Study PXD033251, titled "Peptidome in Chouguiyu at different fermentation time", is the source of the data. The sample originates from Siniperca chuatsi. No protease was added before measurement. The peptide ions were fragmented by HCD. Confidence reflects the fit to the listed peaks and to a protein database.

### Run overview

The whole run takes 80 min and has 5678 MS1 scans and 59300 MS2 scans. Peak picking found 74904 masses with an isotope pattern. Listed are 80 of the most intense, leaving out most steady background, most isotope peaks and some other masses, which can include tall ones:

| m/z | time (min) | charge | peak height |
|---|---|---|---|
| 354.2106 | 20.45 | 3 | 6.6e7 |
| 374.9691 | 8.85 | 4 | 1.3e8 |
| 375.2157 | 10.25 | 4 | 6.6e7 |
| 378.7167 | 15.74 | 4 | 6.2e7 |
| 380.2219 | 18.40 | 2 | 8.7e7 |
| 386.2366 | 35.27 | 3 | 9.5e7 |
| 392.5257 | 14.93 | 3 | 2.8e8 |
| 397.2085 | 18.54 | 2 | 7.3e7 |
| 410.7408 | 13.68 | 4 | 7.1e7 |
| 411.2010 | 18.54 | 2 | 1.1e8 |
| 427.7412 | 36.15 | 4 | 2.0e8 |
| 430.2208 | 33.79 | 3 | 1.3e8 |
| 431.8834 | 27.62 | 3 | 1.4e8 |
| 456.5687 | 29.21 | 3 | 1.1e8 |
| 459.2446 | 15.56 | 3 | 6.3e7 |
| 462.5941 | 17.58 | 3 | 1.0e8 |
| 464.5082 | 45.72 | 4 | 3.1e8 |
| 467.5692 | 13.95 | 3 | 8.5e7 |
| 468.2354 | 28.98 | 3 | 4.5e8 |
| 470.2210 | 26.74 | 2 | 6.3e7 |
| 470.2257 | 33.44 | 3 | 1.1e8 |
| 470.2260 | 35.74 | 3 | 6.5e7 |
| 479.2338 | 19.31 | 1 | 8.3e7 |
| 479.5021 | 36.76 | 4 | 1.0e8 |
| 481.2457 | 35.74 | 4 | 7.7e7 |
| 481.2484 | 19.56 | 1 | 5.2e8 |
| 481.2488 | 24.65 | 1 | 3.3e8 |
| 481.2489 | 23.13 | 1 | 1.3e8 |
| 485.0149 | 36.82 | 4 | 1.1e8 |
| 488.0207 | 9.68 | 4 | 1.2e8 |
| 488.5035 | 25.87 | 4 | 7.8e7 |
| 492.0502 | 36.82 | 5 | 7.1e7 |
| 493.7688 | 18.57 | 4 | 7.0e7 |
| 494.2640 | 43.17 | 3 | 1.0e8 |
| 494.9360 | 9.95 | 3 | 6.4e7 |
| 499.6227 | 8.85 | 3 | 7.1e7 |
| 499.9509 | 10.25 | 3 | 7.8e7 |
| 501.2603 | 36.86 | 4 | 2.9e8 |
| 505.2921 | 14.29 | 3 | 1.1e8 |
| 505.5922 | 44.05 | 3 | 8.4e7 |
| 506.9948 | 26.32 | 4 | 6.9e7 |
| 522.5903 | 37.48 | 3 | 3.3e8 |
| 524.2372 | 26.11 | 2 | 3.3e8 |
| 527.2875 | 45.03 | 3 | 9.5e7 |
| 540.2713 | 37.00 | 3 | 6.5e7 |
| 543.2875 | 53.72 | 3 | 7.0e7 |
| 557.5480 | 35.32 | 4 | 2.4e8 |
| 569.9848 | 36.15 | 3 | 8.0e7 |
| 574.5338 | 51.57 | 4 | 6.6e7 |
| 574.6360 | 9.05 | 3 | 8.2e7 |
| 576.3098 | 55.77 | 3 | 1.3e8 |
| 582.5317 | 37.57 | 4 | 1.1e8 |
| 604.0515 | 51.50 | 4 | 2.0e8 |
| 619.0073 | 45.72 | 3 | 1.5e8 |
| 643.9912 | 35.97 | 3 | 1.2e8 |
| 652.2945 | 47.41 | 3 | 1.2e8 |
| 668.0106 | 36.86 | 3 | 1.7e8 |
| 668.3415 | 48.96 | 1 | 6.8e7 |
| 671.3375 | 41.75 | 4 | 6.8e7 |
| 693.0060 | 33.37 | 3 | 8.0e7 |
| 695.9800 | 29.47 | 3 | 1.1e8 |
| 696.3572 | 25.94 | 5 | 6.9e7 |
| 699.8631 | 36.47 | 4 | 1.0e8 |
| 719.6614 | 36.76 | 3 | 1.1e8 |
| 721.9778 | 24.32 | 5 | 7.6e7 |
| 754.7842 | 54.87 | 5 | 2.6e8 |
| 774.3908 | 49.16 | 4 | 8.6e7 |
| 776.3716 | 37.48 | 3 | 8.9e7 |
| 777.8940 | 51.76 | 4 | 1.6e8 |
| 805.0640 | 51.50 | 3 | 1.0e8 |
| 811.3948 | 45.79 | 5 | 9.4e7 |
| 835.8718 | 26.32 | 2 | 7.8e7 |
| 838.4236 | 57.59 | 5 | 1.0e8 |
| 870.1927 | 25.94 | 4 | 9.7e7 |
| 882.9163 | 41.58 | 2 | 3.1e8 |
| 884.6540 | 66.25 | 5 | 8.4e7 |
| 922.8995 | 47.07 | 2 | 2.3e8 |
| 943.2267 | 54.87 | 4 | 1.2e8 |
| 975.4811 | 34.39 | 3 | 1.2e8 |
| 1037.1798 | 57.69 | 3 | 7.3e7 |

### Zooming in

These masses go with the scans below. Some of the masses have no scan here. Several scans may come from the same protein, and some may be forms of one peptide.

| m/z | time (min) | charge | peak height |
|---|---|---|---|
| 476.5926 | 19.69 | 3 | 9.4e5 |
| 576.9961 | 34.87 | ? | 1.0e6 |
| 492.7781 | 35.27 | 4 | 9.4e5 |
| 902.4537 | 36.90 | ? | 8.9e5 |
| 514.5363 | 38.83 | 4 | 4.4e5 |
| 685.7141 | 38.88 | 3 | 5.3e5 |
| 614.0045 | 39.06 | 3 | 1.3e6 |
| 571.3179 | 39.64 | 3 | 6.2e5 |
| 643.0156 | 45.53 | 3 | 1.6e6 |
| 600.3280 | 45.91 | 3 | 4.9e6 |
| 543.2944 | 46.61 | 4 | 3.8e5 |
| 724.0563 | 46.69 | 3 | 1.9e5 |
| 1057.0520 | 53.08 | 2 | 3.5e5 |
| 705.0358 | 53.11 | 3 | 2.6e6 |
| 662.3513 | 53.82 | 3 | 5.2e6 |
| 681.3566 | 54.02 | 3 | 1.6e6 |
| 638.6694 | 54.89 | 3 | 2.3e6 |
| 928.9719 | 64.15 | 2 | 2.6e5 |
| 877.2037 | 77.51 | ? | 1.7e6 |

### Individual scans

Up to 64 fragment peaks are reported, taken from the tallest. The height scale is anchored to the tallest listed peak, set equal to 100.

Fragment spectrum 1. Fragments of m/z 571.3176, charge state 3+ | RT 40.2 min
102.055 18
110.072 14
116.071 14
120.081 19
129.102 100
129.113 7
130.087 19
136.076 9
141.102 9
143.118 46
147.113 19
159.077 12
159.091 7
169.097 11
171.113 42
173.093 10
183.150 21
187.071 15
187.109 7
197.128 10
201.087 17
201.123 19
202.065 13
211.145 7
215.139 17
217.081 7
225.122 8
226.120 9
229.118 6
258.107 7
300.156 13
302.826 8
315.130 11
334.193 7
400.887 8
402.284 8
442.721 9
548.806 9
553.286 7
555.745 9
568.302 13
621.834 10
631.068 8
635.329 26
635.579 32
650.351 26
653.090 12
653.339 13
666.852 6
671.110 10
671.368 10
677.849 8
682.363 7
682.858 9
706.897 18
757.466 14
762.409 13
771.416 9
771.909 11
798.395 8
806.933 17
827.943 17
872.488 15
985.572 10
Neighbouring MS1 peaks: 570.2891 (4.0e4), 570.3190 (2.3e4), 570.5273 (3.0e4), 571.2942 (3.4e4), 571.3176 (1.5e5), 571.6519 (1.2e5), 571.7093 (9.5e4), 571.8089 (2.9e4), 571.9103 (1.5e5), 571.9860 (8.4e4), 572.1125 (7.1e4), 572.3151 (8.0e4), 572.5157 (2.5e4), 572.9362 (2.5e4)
Candidates, best first:
  VAELGEQIDNLQRVK, 0.99
Fragment annotation:
129.102	y1-H2O
143.118	a2
171.113	b2
650.351	y11++
130.087	y1-NH3
147.113	y1
706.897	y12++
102.055	immonium E
806.933	y14++
872.488	y7
757.466	y6
300.156	b3
762.409	y13-H2O++
315.130	GEQ internal
621.834	y10++
985.572	y8
771.416	y13++
548.806	y9-NH3++
402.284	y3
129.113	immonium R

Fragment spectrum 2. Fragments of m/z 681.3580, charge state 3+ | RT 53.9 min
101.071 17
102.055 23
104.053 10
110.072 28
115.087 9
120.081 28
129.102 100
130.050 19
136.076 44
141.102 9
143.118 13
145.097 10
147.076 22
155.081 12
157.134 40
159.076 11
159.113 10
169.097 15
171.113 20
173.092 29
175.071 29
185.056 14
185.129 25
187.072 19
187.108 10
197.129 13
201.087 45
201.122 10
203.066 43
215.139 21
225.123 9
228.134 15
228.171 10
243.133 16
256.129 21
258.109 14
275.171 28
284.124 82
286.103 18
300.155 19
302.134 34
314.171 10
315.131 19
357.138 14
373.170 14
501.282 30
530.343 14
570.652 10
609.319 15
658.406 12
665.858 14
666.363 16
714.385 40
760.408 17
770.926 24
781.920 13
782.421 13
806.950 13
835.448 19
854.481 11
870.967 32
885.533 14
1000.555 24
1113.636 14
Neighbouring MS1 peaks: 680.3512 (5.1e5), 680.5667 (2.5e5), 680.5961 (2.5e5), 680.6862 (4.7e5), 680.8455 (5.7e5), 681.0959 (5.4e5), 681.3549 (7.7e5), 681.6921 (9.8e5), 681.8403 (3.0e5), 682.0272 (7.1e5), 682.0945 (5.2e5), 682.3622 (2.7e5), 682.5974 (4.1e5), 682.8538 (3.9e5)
Candidates, best first:
  DSVAELGEQIDNLQRVKQ, 0.99
Fragment annotation:
284.124	b3-H2O
203.066	b2
714.385	y12++
302.134	b3
870.967	y15++
175.071	a2
275.171	y2
1000.555	y8
770.926	y13++
102.055	immonium E
147.076	y1
130.050	y1-NH3
315.131	GEQ internal
300.155	VAE internal
835.448	y14++
101.071	immonium Q
885.533	y7
530.343	y4
373.170	b4
185.056	b2-H2O
1113.636	y9
658.406	y5
314.171	AEL internal

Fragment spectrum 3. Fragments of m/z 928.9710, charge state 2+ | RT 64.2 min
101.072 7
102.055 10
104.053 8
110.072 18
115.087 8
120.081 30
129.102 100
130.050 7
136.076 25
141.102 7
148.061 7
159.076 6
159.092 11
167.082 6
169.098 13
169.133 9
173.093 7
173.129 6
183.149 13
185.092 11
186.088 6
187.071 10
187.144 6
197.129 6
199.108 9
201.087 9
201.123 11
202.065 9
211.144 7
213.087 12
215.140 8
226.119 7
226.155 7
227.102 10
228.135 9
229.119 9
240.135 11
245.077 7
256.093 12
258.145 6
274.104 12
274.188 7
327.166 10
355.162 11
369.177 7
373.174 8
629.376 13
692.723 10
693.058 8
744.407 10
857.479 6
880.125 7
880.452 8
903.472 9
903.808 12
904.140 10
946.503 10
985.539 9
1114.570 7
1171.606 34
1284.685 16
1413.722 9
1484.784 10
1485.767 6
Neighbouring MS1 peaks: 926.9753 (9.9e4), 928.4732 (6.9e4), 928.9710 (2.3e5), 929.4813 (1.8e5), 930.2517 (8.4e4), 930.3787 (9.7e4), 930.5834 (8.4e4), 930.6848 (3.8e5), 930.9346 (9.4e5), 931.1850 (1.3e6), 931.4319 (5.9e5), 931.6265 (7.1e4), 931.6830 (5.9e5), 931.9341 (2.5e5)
Candidates, best first:
  ADSVAELGEQIDNLQRV, 0.99
Fragment annotation:
1171.606	y10
1284.685	y11
629.376	y5
274.104	b3
256.093	b3-H2O
240.135	SVA-H2O internal
355.162	b4-H2O
744.407	y6
187.071	b2
102.055	immonium E
1484.784	y13
985.539	y8
1413.722	y12
373.174	b4
1114.570	y9
274.188	y2
101.072	immonium Q
857.479	y7
159.076	a2
258.145	SVA internal

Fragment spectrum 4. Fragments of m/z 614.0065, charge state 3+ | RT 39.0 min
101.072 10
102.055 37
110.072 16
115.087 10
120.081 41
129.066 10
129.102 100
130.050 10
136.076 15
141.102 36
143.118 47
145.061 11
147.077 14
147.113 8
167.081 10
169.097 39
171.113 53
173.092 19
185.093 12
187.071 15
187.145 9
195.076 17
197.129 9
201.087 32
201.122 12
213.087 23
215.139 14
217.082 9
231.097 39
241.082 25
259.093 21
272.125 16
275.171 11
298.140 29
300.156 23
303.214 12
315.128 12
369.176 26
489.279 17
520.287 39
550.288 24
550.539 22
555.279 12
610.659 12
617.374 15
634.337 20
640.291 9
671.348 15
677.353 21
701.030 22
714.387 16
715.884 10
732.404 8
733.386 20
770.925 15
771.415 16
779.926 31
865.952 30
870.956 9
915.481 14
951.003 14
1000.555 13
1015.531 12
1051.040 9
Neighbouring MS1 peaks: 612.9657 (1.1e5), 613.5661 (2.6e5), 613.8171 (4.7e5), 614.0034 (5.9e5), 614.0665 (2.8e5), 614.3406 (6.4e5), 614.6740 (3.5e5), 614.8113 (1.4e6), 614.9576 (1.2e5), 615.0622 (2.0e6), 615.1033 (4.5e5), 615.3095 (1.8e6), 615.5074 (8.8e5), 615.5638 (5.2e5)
Relative to scan 1, this peptide measures about 128.07 Da heavier. Shared peaks include scan 1's b2 and b3. Shifted by that mass, divided by the ion's charge: scan 1's y1 to 275.171 (y2 here), y7 to 1000.555 (y8 here), y11++ to 714.387 (y12++ here), y12++ to 770.925 (y13++ here).
Candidates, best first:
  VAELGEQIDNLQRVKQ, 0.90
Fragment annotation:
171.113	b2
143.118	a2
102.055	immonium E
300.156	b3
714.387	y12++
770.925	y13++
147.077	y1
1000.555	y8
275.171	y2
130.050	y1-NH3
101.072	immonium Q
129.066	y1-H2O

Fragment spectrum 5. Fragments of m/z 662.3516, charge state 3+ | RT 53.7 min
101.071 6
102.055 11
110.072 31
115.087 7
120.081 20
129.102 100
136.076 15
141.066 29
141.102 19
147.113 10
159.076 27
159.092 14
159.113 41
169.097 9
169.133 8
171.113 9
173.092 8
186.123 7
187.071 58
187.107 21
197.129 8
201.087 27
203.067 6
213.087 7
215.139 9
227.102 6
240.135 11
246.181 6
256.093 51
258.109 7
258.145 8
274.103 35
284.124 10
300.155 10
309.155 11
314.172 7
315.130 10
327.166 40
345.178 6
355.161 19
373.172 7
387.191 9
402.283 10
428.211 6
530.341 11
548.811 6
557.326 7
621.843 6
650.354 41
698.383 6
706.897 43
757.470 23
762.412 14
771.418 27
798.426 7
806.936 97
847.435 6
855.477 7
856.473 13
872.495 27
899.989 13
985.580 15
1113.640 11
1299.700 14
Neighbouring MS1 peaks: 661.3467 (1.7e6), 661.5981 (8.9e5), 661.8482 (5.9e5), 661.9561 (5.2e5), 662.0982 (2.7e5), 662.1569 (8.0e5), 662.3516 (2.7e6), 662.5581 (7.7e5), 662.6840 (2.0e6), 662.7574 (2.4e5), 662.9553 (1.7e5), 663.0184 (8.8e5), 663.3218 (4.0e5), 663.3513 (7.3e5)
Against scan 3, the neutral mass is about 128.11 Da heavier. Shared peaks include scan 3's b2, b3 and b4. Shifted by that mass: scan 3's y2 to 402.283 (y3 here), y5 to 757.470 (y6 here), y6 to 872.495 (y7 here), y7 to 985.580 (y8 here), y8 to 1113.640 (y9 here).
Candidates, best first:
  ADSVAELGEQIDNLQRVK, 0.99
Fragment annotation:
129.102	y1-H2O
806.936	y14++
187.071	b2
256.093	b3-H2O
706.897	y12++
650.354	y11++
159.113	SV-CO internal
274.103	b3
159.076	a2
201.087	AE internal
872.495	y7
771.418	y13++
757.470	y6
187.107	SV internal
355.161	b4-H2O
985.580	y8
762.412	y13-H2O++
1299.700	y11
856.473	y15++
899.989	y16++
1113.640	y9
102.055	immonium E
240.135	SVA-H2O internal
530.341	y4
300.155	VAE internal
315.130	GEQ internal
402.283	y3
147.113	y1
169.097	SV-H2O internal
171.113	VA internal
173.092	AE-CO internal
258.145	SVA internal
798.426	y14-NH3++
373.172	b4
314.172	AEL internal
258.109	EQ internal
557.326	y9++
345.178	a4
698.383	y12-NH3++
621.843	y10++
101.071	immonium Q
548.811	y9-NH3++
203.067	DS internal
246.181	y2

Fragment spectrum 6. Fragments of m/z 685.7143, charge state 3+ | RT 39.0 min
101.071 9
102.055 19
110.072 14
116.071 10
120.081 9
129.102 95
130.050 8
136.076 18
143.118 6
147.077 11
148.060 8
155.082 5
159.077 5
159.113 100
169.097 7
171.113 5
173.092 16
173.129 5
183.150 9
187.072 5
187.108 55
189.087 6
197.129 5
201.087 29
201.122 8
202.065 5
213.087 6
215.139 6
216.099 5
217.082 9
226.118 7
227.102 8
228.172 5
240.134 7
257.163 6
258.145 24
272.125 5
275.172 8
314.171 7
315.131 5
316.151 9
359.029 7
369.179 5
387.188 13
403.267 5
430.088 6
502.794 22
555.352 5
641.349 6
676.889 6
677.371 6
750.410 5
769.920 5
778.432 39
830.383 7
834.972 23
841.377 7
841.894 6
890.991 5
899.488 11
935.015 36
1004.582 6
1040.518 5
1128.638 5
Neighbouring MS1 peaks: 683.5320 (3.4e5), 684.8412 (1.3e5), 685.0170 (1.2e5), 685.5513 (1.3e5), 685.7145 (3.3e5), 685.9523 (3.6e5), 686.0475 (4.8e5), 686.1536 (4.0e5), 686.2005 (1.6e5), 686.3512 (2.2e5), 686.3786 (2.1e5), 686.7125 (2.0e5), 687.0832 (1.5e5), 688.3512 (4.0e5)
Candidates, best first:
  SVAELGEQIDNLQRVKQK, 0.90
Fragment annotation:
159.113	a2
129.102	y1-H2O
187.108	b2
778.432	y13++
935.015	y16++
201.087	AE internal
258.145	b3
834.972	y14++
102.055	immonium E
173.092	AE-CO internal
387.188	b4
899.488	y15++
101.071	immonium Q
275.172	y2
240.134	b3-H2O
314.171	AEL internal
169.097	b2-H2O
143.118	VA-CO internal
257.163	y2-H2O
676.889	y11-NH3++
187.072	GE internal
228.172	VK internal
403.267	y3
315.131	GEQ internal
159.077	GE-CO internal
890.991	b16++
369.179	b4-H2O
1128.638	y9
171.113	VA internal
769.920	y13-NH3++

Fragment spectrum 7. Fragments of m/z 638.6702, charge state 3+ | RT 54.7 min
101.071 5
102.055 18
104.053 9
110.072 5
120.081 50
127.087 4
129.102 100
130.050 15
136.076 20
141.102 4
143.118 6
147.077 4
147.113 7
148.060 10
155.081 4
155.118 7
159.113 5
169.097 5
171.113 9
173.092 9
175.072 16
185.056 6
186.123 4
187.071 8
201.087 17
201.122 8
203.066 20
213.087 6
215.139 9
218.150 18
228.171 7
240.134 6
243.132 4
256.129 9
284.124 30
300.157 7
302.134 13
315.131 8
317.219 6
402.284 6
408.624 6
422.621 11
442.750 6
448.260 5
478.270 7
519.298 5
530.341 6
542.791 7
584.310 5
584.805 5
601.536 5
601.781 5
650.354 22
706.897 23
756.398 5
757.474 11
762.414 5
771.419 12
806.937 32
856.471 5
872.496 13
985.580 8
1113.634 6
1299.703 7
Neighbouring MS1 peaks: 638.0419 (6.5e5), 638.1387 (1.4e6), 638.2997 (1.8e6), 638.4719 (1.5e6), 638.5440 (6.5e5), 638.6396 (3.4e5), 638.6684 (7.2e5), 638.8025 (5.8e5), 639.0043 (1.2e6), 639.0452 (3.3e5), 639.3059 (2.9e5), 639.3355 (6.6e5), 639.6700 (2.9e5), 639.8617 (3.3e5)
Against scan 5, this peptide measures about 71.04 Da lighter. Shared peaks include scan 5's y8, y9, y11, y11++, y12++, y13++, y14++ and y15++. Shifted by that mass: scan 5's b4 to 302.134 (b3 here).
Candidates, best first:
  DSVAELGEQIDNLQRVK, 0.99
Fragment annotation:
129.102	y1-H2O
806.937	y14++
284.124	b3-H2O
706.897	y12++
650.354	y11++
203.066	b2
102.055	immonium E
175.072	a2
302.134	b3
872.496	y7
771.419	y13++
757.474	y6
315.131	GEQ internal
985.580	y8
228.171	y2-H2O
147.113	y1
300.157	VAE internal
1299.703	y11
1113.634	y9
185.056	b2-H2O
530.341	y4
402.284	y3
762.414	y13-H2O++
101.071	immonium Q
856.471	y15++

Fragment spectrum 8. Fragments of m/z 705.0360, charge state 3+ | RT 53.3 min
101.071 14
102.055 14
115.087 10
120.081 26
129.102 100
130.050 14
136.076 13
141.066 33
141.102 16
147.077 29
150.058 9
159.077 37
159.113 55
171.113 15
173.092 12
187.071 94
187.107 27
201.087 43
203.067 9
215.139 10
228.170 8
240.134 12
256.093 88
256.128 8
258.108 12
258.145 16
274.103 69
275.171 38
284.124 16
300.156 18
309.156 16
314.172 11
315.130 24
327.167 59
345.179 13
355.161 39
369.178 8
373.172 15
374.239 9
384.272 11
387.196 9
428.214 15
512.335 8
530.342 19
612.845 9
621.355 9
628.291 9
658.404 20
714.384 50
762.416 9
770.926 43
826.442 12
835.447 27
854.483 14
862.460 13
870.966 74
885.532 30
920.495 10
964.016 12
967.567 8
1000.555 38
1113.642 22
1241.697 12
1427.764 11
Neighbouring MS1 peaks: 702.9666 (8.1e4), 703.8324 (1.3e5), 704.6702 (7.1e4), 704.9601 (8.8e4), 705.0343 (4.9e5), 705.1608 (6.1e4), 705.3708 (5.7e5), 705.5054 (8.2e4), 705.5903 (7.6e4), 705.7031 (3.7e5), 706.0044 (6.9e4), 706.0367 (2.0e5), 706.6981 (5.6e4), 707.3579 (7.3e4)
Relative to scan 2, this peptide measures about 71.03 Da heavier. The peaks in common include scan 2's y5, y7, y8, y9, y12++, y13++, y14++ and y15++. Shifted by that mass: that scan's b2 to 274.103 (b3 here), b3 to 373.172 (b4 here).
Candidates, best first:
  ADSVAELGEQIDNLQRVKQ, 0.99
Fragment annotation:
187.071	b2
256.093	b3-H2O
870.966	y15++
274.103	b3
159.113	SV-CO internal
714.384	y12++
201.087	AE internal
770.926	y13++
355.161	b4-H2O
1000.555	y8
275.171	y2
159.077	a2
885.532	y7
147.077	y1
187.107	SV internal
835.447	y14++
315.130	GEQ internal
1113.642	y9
658.404	y5
530.342	y4
300.156	VAE internal
258.145	y2-NH3
428.214	LGEQ internal
171.113	VA internal
373.172	b4
130.050	y1-NH3
101.071	immonium Q
102.055	immonium E
345.179	a4
862.460	y15-NH3++
258.108	EQ internal
1241.697	y10
964.016	y17++
173.092	AE-CO internal
826.442	y14-H2O++
314.172	AEL internal
1427.764	y12
384.272	RVK internal
920.495	y16++
762.416	y13-NH3++
203.067	DS internal
374.239	y3
612.845	y10-NH3++
621.355	y10++
228.170	VK internal

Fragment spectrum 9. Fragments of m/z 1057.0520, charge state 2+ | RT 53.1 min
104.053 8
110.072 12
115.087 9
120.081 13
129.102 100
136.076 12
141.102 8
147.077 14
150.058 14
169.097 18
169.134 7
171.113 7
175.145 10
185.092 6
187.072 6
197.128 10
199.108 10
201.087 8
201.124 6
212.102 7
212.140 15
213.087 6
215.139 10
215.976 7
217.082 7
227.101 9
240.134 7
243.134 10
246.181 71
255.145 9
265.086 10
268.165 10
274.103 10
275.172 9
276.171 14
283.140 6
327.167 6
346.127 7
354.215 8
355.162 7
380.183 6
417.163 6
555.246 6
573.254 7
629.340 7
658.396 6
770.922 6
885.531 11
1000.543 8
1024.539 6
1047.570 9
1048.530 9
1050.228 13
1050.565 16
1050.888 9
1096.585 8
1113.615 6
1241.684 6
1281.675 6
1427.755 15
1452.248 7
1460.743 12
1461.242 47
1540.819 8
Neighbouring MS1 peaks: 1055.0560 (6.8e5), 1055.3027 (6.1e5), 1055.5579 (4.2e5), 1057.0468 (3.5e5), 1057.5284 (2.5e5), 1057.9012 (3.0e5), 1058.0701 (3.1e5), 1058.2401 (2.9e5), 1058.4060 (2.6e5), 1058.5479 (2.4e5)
Same neutral mass as scan 8, at another charge and at about the same time. Recurring here: that scan's y1, y2, y5, y7, y8, y10, y12 and y13++.
Candidates, best first:
  ADSVAELGEQIDNLQRVKQ, 0.99
Fragment annotation:
1427.755	y12
147.077	y1
885.531	y7
274.103	b3
275.172	y2
1048.530	prec-NH3++
1000.543	y8
1540.819	y13
573.254	b6
355.162	b4-H2O
658.396	y5
187.072	b2
555.246	b6-H2O
1241.684	y10
770.922	y13++

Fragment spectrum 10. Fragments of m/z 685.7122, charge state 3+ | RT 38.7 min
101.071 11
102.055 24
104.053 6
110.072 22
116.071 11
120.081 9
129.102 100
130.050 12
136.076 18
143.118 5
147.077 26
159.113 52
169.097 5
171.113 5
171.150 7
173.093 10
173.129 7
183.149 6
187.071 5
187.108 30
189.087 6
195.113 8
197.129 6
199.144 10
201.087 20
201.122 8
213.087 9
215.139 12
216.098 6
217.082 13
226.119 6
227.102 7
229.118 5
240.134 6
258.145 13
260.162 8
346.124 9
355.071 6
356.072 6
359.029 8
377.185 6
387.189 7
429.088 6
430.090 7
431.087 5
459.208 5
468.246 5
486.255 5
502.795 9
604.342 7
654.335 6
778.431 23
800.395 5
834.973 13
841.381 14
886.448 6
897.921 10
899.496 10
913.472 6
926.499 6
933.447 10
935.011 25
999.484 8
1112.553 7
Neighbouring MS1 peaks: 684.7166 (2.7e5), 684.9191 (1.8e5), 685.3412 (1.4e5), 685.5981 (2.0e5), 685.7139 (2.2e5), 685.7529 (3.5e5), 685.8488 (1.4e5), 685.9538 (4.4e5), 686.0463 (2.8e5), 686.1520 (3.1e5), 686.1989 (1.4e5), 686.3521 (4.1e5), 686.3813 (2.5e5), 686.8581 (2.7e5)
The same precursor as scan 6 and at about the same time. Shared peaks include that scan's b2, b3, b4, y13++, y14++, y15++ and y16++.
Candidates, best first:
  SVAELGEQIDNLQRVKQK, 0.60
  anything else, 0.40
Fragment annotation:
129.102	y1-H2O
159.113	a2
187.108	b2
935.011	y16++
102.055	immonium E
778.431	y13++
834.973	y14++
258.145	b3
101.071	immonium Q
899.496	y15++
387.189	b4
926.499	y16-NH3++
240.134	b3-H2O
169.097	b2-H2O

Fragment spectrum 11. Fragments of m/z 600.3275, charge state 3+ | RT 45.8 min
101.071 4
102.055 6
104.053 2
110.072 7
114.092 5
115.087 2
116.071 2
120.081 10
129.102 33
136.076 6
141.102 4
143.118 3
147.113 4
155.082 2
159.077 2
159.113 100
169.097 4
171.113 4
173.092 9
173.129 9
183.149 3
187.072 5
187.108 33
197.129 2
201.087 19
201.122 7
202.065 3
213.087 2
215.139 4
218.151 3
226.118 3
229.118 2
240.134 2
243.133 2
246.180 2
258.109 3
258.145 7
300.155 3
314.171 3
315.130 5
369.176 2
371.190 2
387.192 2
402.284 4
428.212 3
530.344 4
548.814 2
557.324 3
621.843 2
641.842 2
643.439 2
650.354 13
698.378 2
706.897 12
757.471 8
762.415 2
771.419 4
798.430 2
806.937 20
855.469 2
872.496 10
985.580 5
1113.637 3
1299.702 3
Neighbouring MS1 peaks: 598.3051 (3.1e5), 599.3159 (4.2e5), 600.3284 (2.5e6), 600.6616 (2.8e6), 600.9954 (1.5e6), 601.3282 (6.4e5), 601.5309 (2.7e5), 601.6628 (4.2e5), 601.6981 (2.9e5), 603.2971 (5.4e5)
Against scan 1, this peptide measures about 87.03 Da heavier. The peaks in common include scan 1's y6, y7, y8, y10++, y11++, y12++, y13++ and y14++. Moved by the same mass: that scan's b2 to 258.145 (b3 here), b3 to 387.192 (b4 here).
Candidates, best first:
  SVAELGEQIDNLQRVK, 0.99
Fragment annotation:
159.113	a2
187.108	b2
129.102	y1-H2O
806.937	y14++
201.087	AE internal
650.354	y11++
706.897	y12++
872.496	y7
173.092	AE-CO internal
757.471	y6
201.122	ID-CO internal
258.145	b3
102.055	immonium E
315.130	GEQ internal
985.580	y8
187.072	GE internal
101.071	immonium Q
530.344	y4
169.097	b2-H2O
215.139	EL-CO internal
147.113	y1
402.284	y3
771.419	y13++
171.113	VA internal
1113.637	y9
1299.702	y11
300.155	VAE internal
428.212	LGEQ internal
557.324	y9++
258.109	EQ internal
314.171	AEL internal
143.118	VA-CO internal
548.814	y9-NH3++
387.192	b4
229.118	ID internal
369.176	b4-H2O
240.134	b3-H2O
159.077	GE-CO internal
243.133	EL internal
762.415	y13-H2O++
246.180	y2
698.378	y12-NH3++
798.430	y14-NH3++
621.843	y10++
855.469	y7-NH3
641.842	y11-NH3++

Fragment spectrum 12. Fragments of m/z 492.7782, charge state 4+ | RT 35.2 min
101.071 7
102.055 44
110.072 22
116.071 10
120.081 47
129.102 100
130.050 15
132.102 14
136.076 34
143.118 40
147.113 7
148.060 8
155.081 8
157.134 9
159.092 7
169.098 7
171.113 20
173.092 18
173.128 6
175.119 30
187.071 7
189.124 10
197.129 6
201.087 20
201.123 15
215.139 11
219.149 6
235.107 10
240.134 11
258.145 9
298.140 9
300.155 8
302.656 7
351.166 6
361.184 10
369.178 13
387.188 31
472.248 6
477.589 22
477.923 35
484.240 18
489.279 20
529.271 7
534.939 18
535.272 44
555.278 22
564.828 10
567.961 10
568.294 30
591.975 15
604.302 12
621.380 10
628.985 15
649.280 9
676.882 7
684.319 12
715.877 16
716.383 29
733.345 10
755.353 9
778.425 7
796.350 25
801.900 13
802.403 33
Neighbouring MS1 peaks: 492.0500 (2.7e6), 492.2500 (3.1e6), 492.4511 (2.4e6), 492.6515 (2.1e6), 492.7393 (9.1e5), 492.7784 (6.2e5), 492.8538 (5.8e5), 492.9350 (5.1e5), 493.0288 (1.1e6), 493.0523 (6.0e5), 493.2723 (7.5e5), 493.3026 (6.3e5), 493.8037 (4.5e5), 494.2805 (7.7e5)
Compared with scan 6, this peptide measures about 87.04 Da lighter. Shared peaks include that scan's y13++. Shifted by that mass: scan 6's b3 to 171.113 (b2 here), b4 to 300.155 (b3 here).
Candidates, best first:
  VAELGEQIDNLQRVKQK, 0.90
Fragment annotation:
129.102	y1-H2O
102.055	immonium E
143.118	a2
171.113	b2
564.828	y9++
258.145	y2-NH3
300.155	b3
147.113	y1
676.882	y11-NH3++
101.071	immonium Q
778.425	y13++
Probable second peptide in the scan: KEEPAEAVGDWRKNIEDKADR, 5+, precursor 492.05. Ions: y1 175.119, y3 361.184, b3 387.188, b4 484.240, y4 489.279, b5 555.278, y5 604.302, b6 684.319, y6 733.345, b7 755.353

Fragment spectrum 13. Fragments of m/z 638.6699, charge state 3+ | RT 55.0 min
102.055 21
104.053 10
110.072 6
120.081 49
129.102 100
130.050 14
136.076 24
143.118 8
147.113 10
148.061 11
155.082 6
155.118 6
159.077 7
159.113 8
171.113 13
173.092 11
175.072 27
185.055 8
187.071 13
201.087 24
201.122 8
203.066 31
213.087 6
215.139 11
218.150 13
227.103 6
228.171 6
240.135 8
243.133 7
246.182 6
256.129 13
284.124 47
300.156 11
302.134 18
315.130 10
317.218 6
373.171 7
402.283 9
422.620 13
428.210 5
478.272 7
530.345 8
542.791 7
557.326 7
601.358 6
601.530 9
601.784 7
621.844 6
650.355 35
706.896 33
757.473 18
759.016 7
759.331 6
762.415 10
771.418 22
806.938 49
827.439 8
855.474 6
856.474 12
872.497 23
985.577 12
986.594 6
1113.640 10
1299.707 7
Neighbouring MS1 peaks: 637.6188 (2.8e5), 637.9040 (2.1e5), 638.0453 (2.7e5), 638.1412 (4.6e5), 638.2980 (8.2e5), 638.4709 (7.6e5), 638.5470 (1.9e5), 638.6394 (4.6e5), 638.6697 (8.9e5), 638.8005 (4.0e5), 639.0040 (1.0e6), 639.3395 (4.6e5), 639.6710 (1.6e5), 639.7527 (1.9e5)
The same precursor as scan 7 and at about the same time. The peaks in common include scan 7's y8, y9, y11, y11++, y12++, y13++, y14++ and y15++.
Candidates, best first:
  DSVAELGEQIDNLQRVK, 0.99
Fragment annotation:
129.102	y1-H2O
806.938	y14++
284.124	b3-H2O
650.355	y11++
706.896	y12++
203.066	b2
175.072	a2
201.087	AE internal
872.497	y7
771.418	y13++
102.055	immonium E
757.473	y6
302.134	b3
171.113	VA internal
187.071	GE internal
985.577	y8
856.474	y15++
300.156	VAE internal
173.092	AE-CO internal
215.139	EL-CO internal
1113.640	y9
762.415	y13-H2O++
315.130	GEQ internal
147.113	y1
402.283	y3
530.345	y4
185.055	b2-H2O
143.118	VA-CO internal
1299.707	y11
373.171	b4
557.326	y9++
159.077	GE-CO internal
243.133	EL internal
246.182	y2
855.474	y7-NH3
621.844	y10++
228.171	y2-H2O

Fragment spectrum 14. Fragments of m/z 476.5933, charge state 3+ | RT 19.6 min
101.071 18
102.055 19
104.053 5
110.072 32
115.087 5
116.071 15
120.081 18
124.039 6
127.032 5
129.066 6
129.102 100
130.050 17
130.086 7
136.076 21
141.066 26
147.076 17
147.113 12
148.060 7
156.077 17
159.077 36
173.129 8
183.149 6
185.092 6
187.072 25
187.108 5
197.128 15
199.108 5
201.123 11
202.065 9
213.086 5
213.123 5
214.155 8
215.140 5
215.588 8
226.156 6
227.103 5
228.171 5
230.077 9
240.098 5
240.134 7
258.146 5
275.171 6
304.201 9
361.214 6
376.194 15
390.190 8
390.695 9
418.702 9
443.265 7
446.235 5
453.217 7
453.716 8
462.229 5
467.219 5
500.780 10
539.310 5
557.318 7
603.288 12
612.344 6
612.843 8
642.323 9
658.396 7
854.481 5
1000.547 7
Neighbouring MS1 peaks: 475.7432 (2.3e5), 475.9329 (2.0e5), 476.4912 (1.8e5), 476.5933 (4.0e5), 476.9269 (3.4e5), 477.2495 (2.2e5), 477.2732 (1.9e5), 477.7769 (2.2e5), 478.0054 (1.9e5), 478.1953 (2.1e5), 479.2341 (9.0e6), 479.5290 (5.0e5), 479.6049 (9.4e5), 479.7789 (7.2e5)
Against scan 4, this peptide measures about 412.24 Da lighter. Recurring here: scan 4's y1, y2 and y8.
Candidates, best first:
  GEQIDNLQRVKQ, 0.99
Fragment annotation:
159.077	a2
187.072	b2
102.055	immonium E
101.071	immonium Q
147.076	y1
130.050	y1-NH3
500.780	y8++
612.843	y10-NH3++
658.396	y5
557.318	y9++
1000.547	y8
443.265	y7++
275.171	y2
612.344	y10-H2O++
129.066	y1-H2O
258.146	y2-NH3

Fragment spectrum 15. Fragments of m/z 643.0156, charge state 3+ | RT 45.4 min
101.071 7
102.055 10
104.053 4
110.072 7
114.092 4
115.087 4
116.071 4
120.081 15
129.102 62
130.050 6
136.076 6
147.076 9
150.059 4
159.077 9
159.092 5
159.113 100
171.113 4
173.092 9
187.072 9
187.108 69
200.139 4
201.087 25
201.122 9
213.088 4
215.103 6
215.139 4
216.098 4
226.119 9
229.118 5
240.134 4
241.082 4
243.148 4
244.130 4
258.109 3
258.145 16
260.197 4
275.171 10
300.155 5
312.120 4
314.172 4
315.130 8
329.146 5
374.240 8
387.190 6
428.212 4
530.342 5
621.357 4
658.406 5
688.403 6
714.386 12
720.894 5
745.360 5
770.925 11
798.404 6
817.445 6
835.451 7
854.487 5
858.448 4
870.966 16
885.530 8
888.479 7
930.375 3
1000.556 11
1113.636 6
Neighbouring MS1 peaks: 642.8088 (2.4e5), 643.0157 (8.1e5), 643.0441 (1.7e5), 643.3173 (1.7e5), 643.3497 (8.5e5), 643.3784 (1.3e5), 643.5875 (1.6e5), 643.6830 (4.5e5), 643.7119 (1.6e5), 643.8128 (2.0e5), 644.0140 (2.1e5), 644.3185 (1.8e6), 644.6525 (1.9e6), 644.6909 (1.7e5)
Against scan 4, this peptide measures about 87.03 Da heavier. The peaks in common include scan 4's y1, y2, y8, y12++ and y13++. Moved by the same mass: that scan's b2 to 258.145 (b3 here), b3 to 387.190 (b4 here).
Candidates, best first:
  SVAELGEQIDNLQRVKQ, 0.99
Fragment annotation:
159.113	a2
187.108	b2
201.087	AE internal
870.966	y15++
258.145	b3
714.386	y12++
770.925	y13++
1000.556	y8
102.055	immonium E
275.171	y2
201.122	ID-CO internal
147.076	y1
173.092	AE-CO internal
187.072	GE internal
159.077	GE-CO internal
315.130	GEQ internal
374.240	y3
885.530	y7
101.071	immonium Q
835.451	y14++
1113.636	y9
130.050	y1-NH3
387.190	b4
530.342	y4
300.155	VAE internal
658.406	y5
229.118	ID internal
314.172	AEL internal
428.212	LGEQ internal
621.357	y10++
240.134	b3-H2O
171.113	VA internal
258.109	EQ internal

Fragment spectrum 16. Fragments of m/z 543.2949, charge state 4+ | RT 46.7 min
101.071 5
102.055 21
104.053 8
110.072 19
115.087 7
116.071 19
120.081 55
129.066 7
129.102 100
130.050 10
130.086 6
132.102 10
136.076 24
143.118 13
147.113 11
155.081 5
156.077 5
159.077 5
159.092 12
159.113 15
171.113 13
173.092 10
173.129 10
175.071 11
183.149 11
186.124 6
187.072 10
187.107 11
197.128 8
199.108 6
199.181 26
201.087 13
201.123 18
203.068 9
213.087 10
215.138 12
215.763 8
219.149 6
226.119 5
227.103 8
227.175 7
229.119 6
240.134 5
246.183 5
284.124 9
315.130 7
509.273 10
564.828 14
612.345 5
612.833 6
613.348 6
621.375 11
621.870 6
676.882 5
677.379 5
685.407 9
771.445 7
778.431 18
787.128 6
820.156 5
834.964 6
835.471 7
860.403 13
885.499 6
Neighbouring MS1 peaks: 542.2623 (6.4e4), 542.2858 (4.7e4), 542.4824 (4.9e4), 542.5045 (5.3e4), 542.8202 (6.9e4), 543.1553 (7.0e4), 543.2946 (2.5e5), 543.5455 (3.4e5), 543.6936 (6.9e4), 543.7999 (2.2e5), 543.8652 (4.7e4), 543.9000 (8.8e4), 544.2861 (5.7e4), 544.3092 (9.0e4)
Against scan 2, this peptide measures about 128.10 Da heavier. Recurring here: that scan's b2. Shifted by that mass, divided by the ion's charge: scan 2's y12++ to 778.431 (y13++ here), y13++ to 834.964 (y14++ here).
Candidates, best first:
  DSVAELGEQIDNLQRVKQK, 0.90
Fragment annotation:
129.102	y1-H2O
102.055	immonium E
778.431	y13++
564.828	y9++
147.113	y1
621.375	y10++
175.071	a2
284.124	b3-H2O
203.068	b2
685.407	y11++
835.471	y14++ 13C
834.964	y14++
130.086	y1-NH3
101.071	immonium Q
677.379	y11-NH3++ 13C
676.882	y11-NH3++

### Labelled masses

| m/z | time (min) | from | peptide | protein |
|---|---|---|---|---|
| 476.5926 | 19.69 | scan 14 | GEQIDNLQRVKQ | Fast skeletal muscle myosin heavy chain isoform 3 (G0YU50) |
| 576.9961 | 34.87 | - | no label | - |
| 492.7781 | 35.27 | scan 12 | VAELGEQIDNLQRVKQK | Fast skeletal muscle myosin heavy chain isoform 3 (G0YU50) |
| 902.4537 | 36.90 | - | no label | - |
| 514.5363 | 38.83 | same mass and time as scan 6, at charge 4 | SVAELGEQIDNLQRVKQK | Fast skeletal muscle myosin heavy chain isoform 3 (G0YU50) |
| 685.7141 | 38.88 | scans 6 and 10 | SVAELGEQIDNLQRVKQK | Fast skeletal muscle myosin heavy chain isoform 3 (G0YU50) |
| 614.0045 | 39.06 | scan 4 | VAELGEQIDNLQRVKQ | Fast skeletal muscle myosin heavy chain isoform 3 (G0YU50) |
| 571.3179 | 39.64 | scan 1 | VAELGEQIDNLQRVK | Fast skeletal muscle myosin heavy chain isoform 3 (G0YU50) |
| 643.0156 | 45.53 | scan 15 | SVAELGEQIDNLQRVKQ | Fast skeletal muscle myosin heavy chain isoform 3 (G0YU50) |
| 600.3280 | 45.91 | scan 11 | SVAELGEQIDNLQRVK | Fast skeletal muscle myosin heavy chain isoform 3 (G0YU50) |
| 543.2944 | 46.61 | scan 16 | DSVAELGEQIDNLQRVKQK | Fast skeletal muscle myosin heavy chain isoform 3 (G0YU50) |
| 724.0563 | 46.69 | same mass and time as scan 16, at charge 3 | DSVAELGEQIDNLQRVKQK | Fast skeletal muscle myosin heavy chain isoform 3 (G0YU50) |
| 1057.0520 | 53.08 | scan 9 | ADSVAELGEQIDNLQRVKQ | Fast skeletal muscle myosin heavy chain isoform 3 (G0YU50) |
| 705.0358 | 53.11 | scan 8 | ADSVAELGEQIDNLQRVKQ | Fast skeletal muscle myosin heavy chain isoform 3 (G0YU50) |
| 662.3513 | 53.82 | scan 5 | ADSVAELGEQIDNLQRVK | Fast skeletal muscle myosin heavy chain isoform 3 (G0YU50) |
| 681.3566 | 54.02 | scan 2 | DSVAELGEQIDNLQRVKQ | Fast skeletal muscle myosin heavy chain isoform 3 (G0YU50) |
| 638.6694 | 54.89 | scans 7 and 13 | DSVAELGEQIDNLQRVK | Fast skeletal muscle myosin heavy chain isoform 3 (G0YU50) |
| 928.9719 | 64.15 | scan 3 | ADSVAELGEQIDNLQRV | Fast skeletal muscle myosin heavy chain isoform 3 (G0YU50) |
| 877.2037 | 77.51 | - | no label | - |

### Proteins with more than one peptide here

- Scans 1, 2, 3, 4, 5, 6, 7, 8, 9, 11, 12, 13, 14, 15 and 16: 13 peptides of Fast skeletal muscle myosin heavy chain isoform 3 (G0YU50, Siniperca chuatsi). These scans cover residues 1200-1219 of its 1937 residues. Scan 10 may belong here too.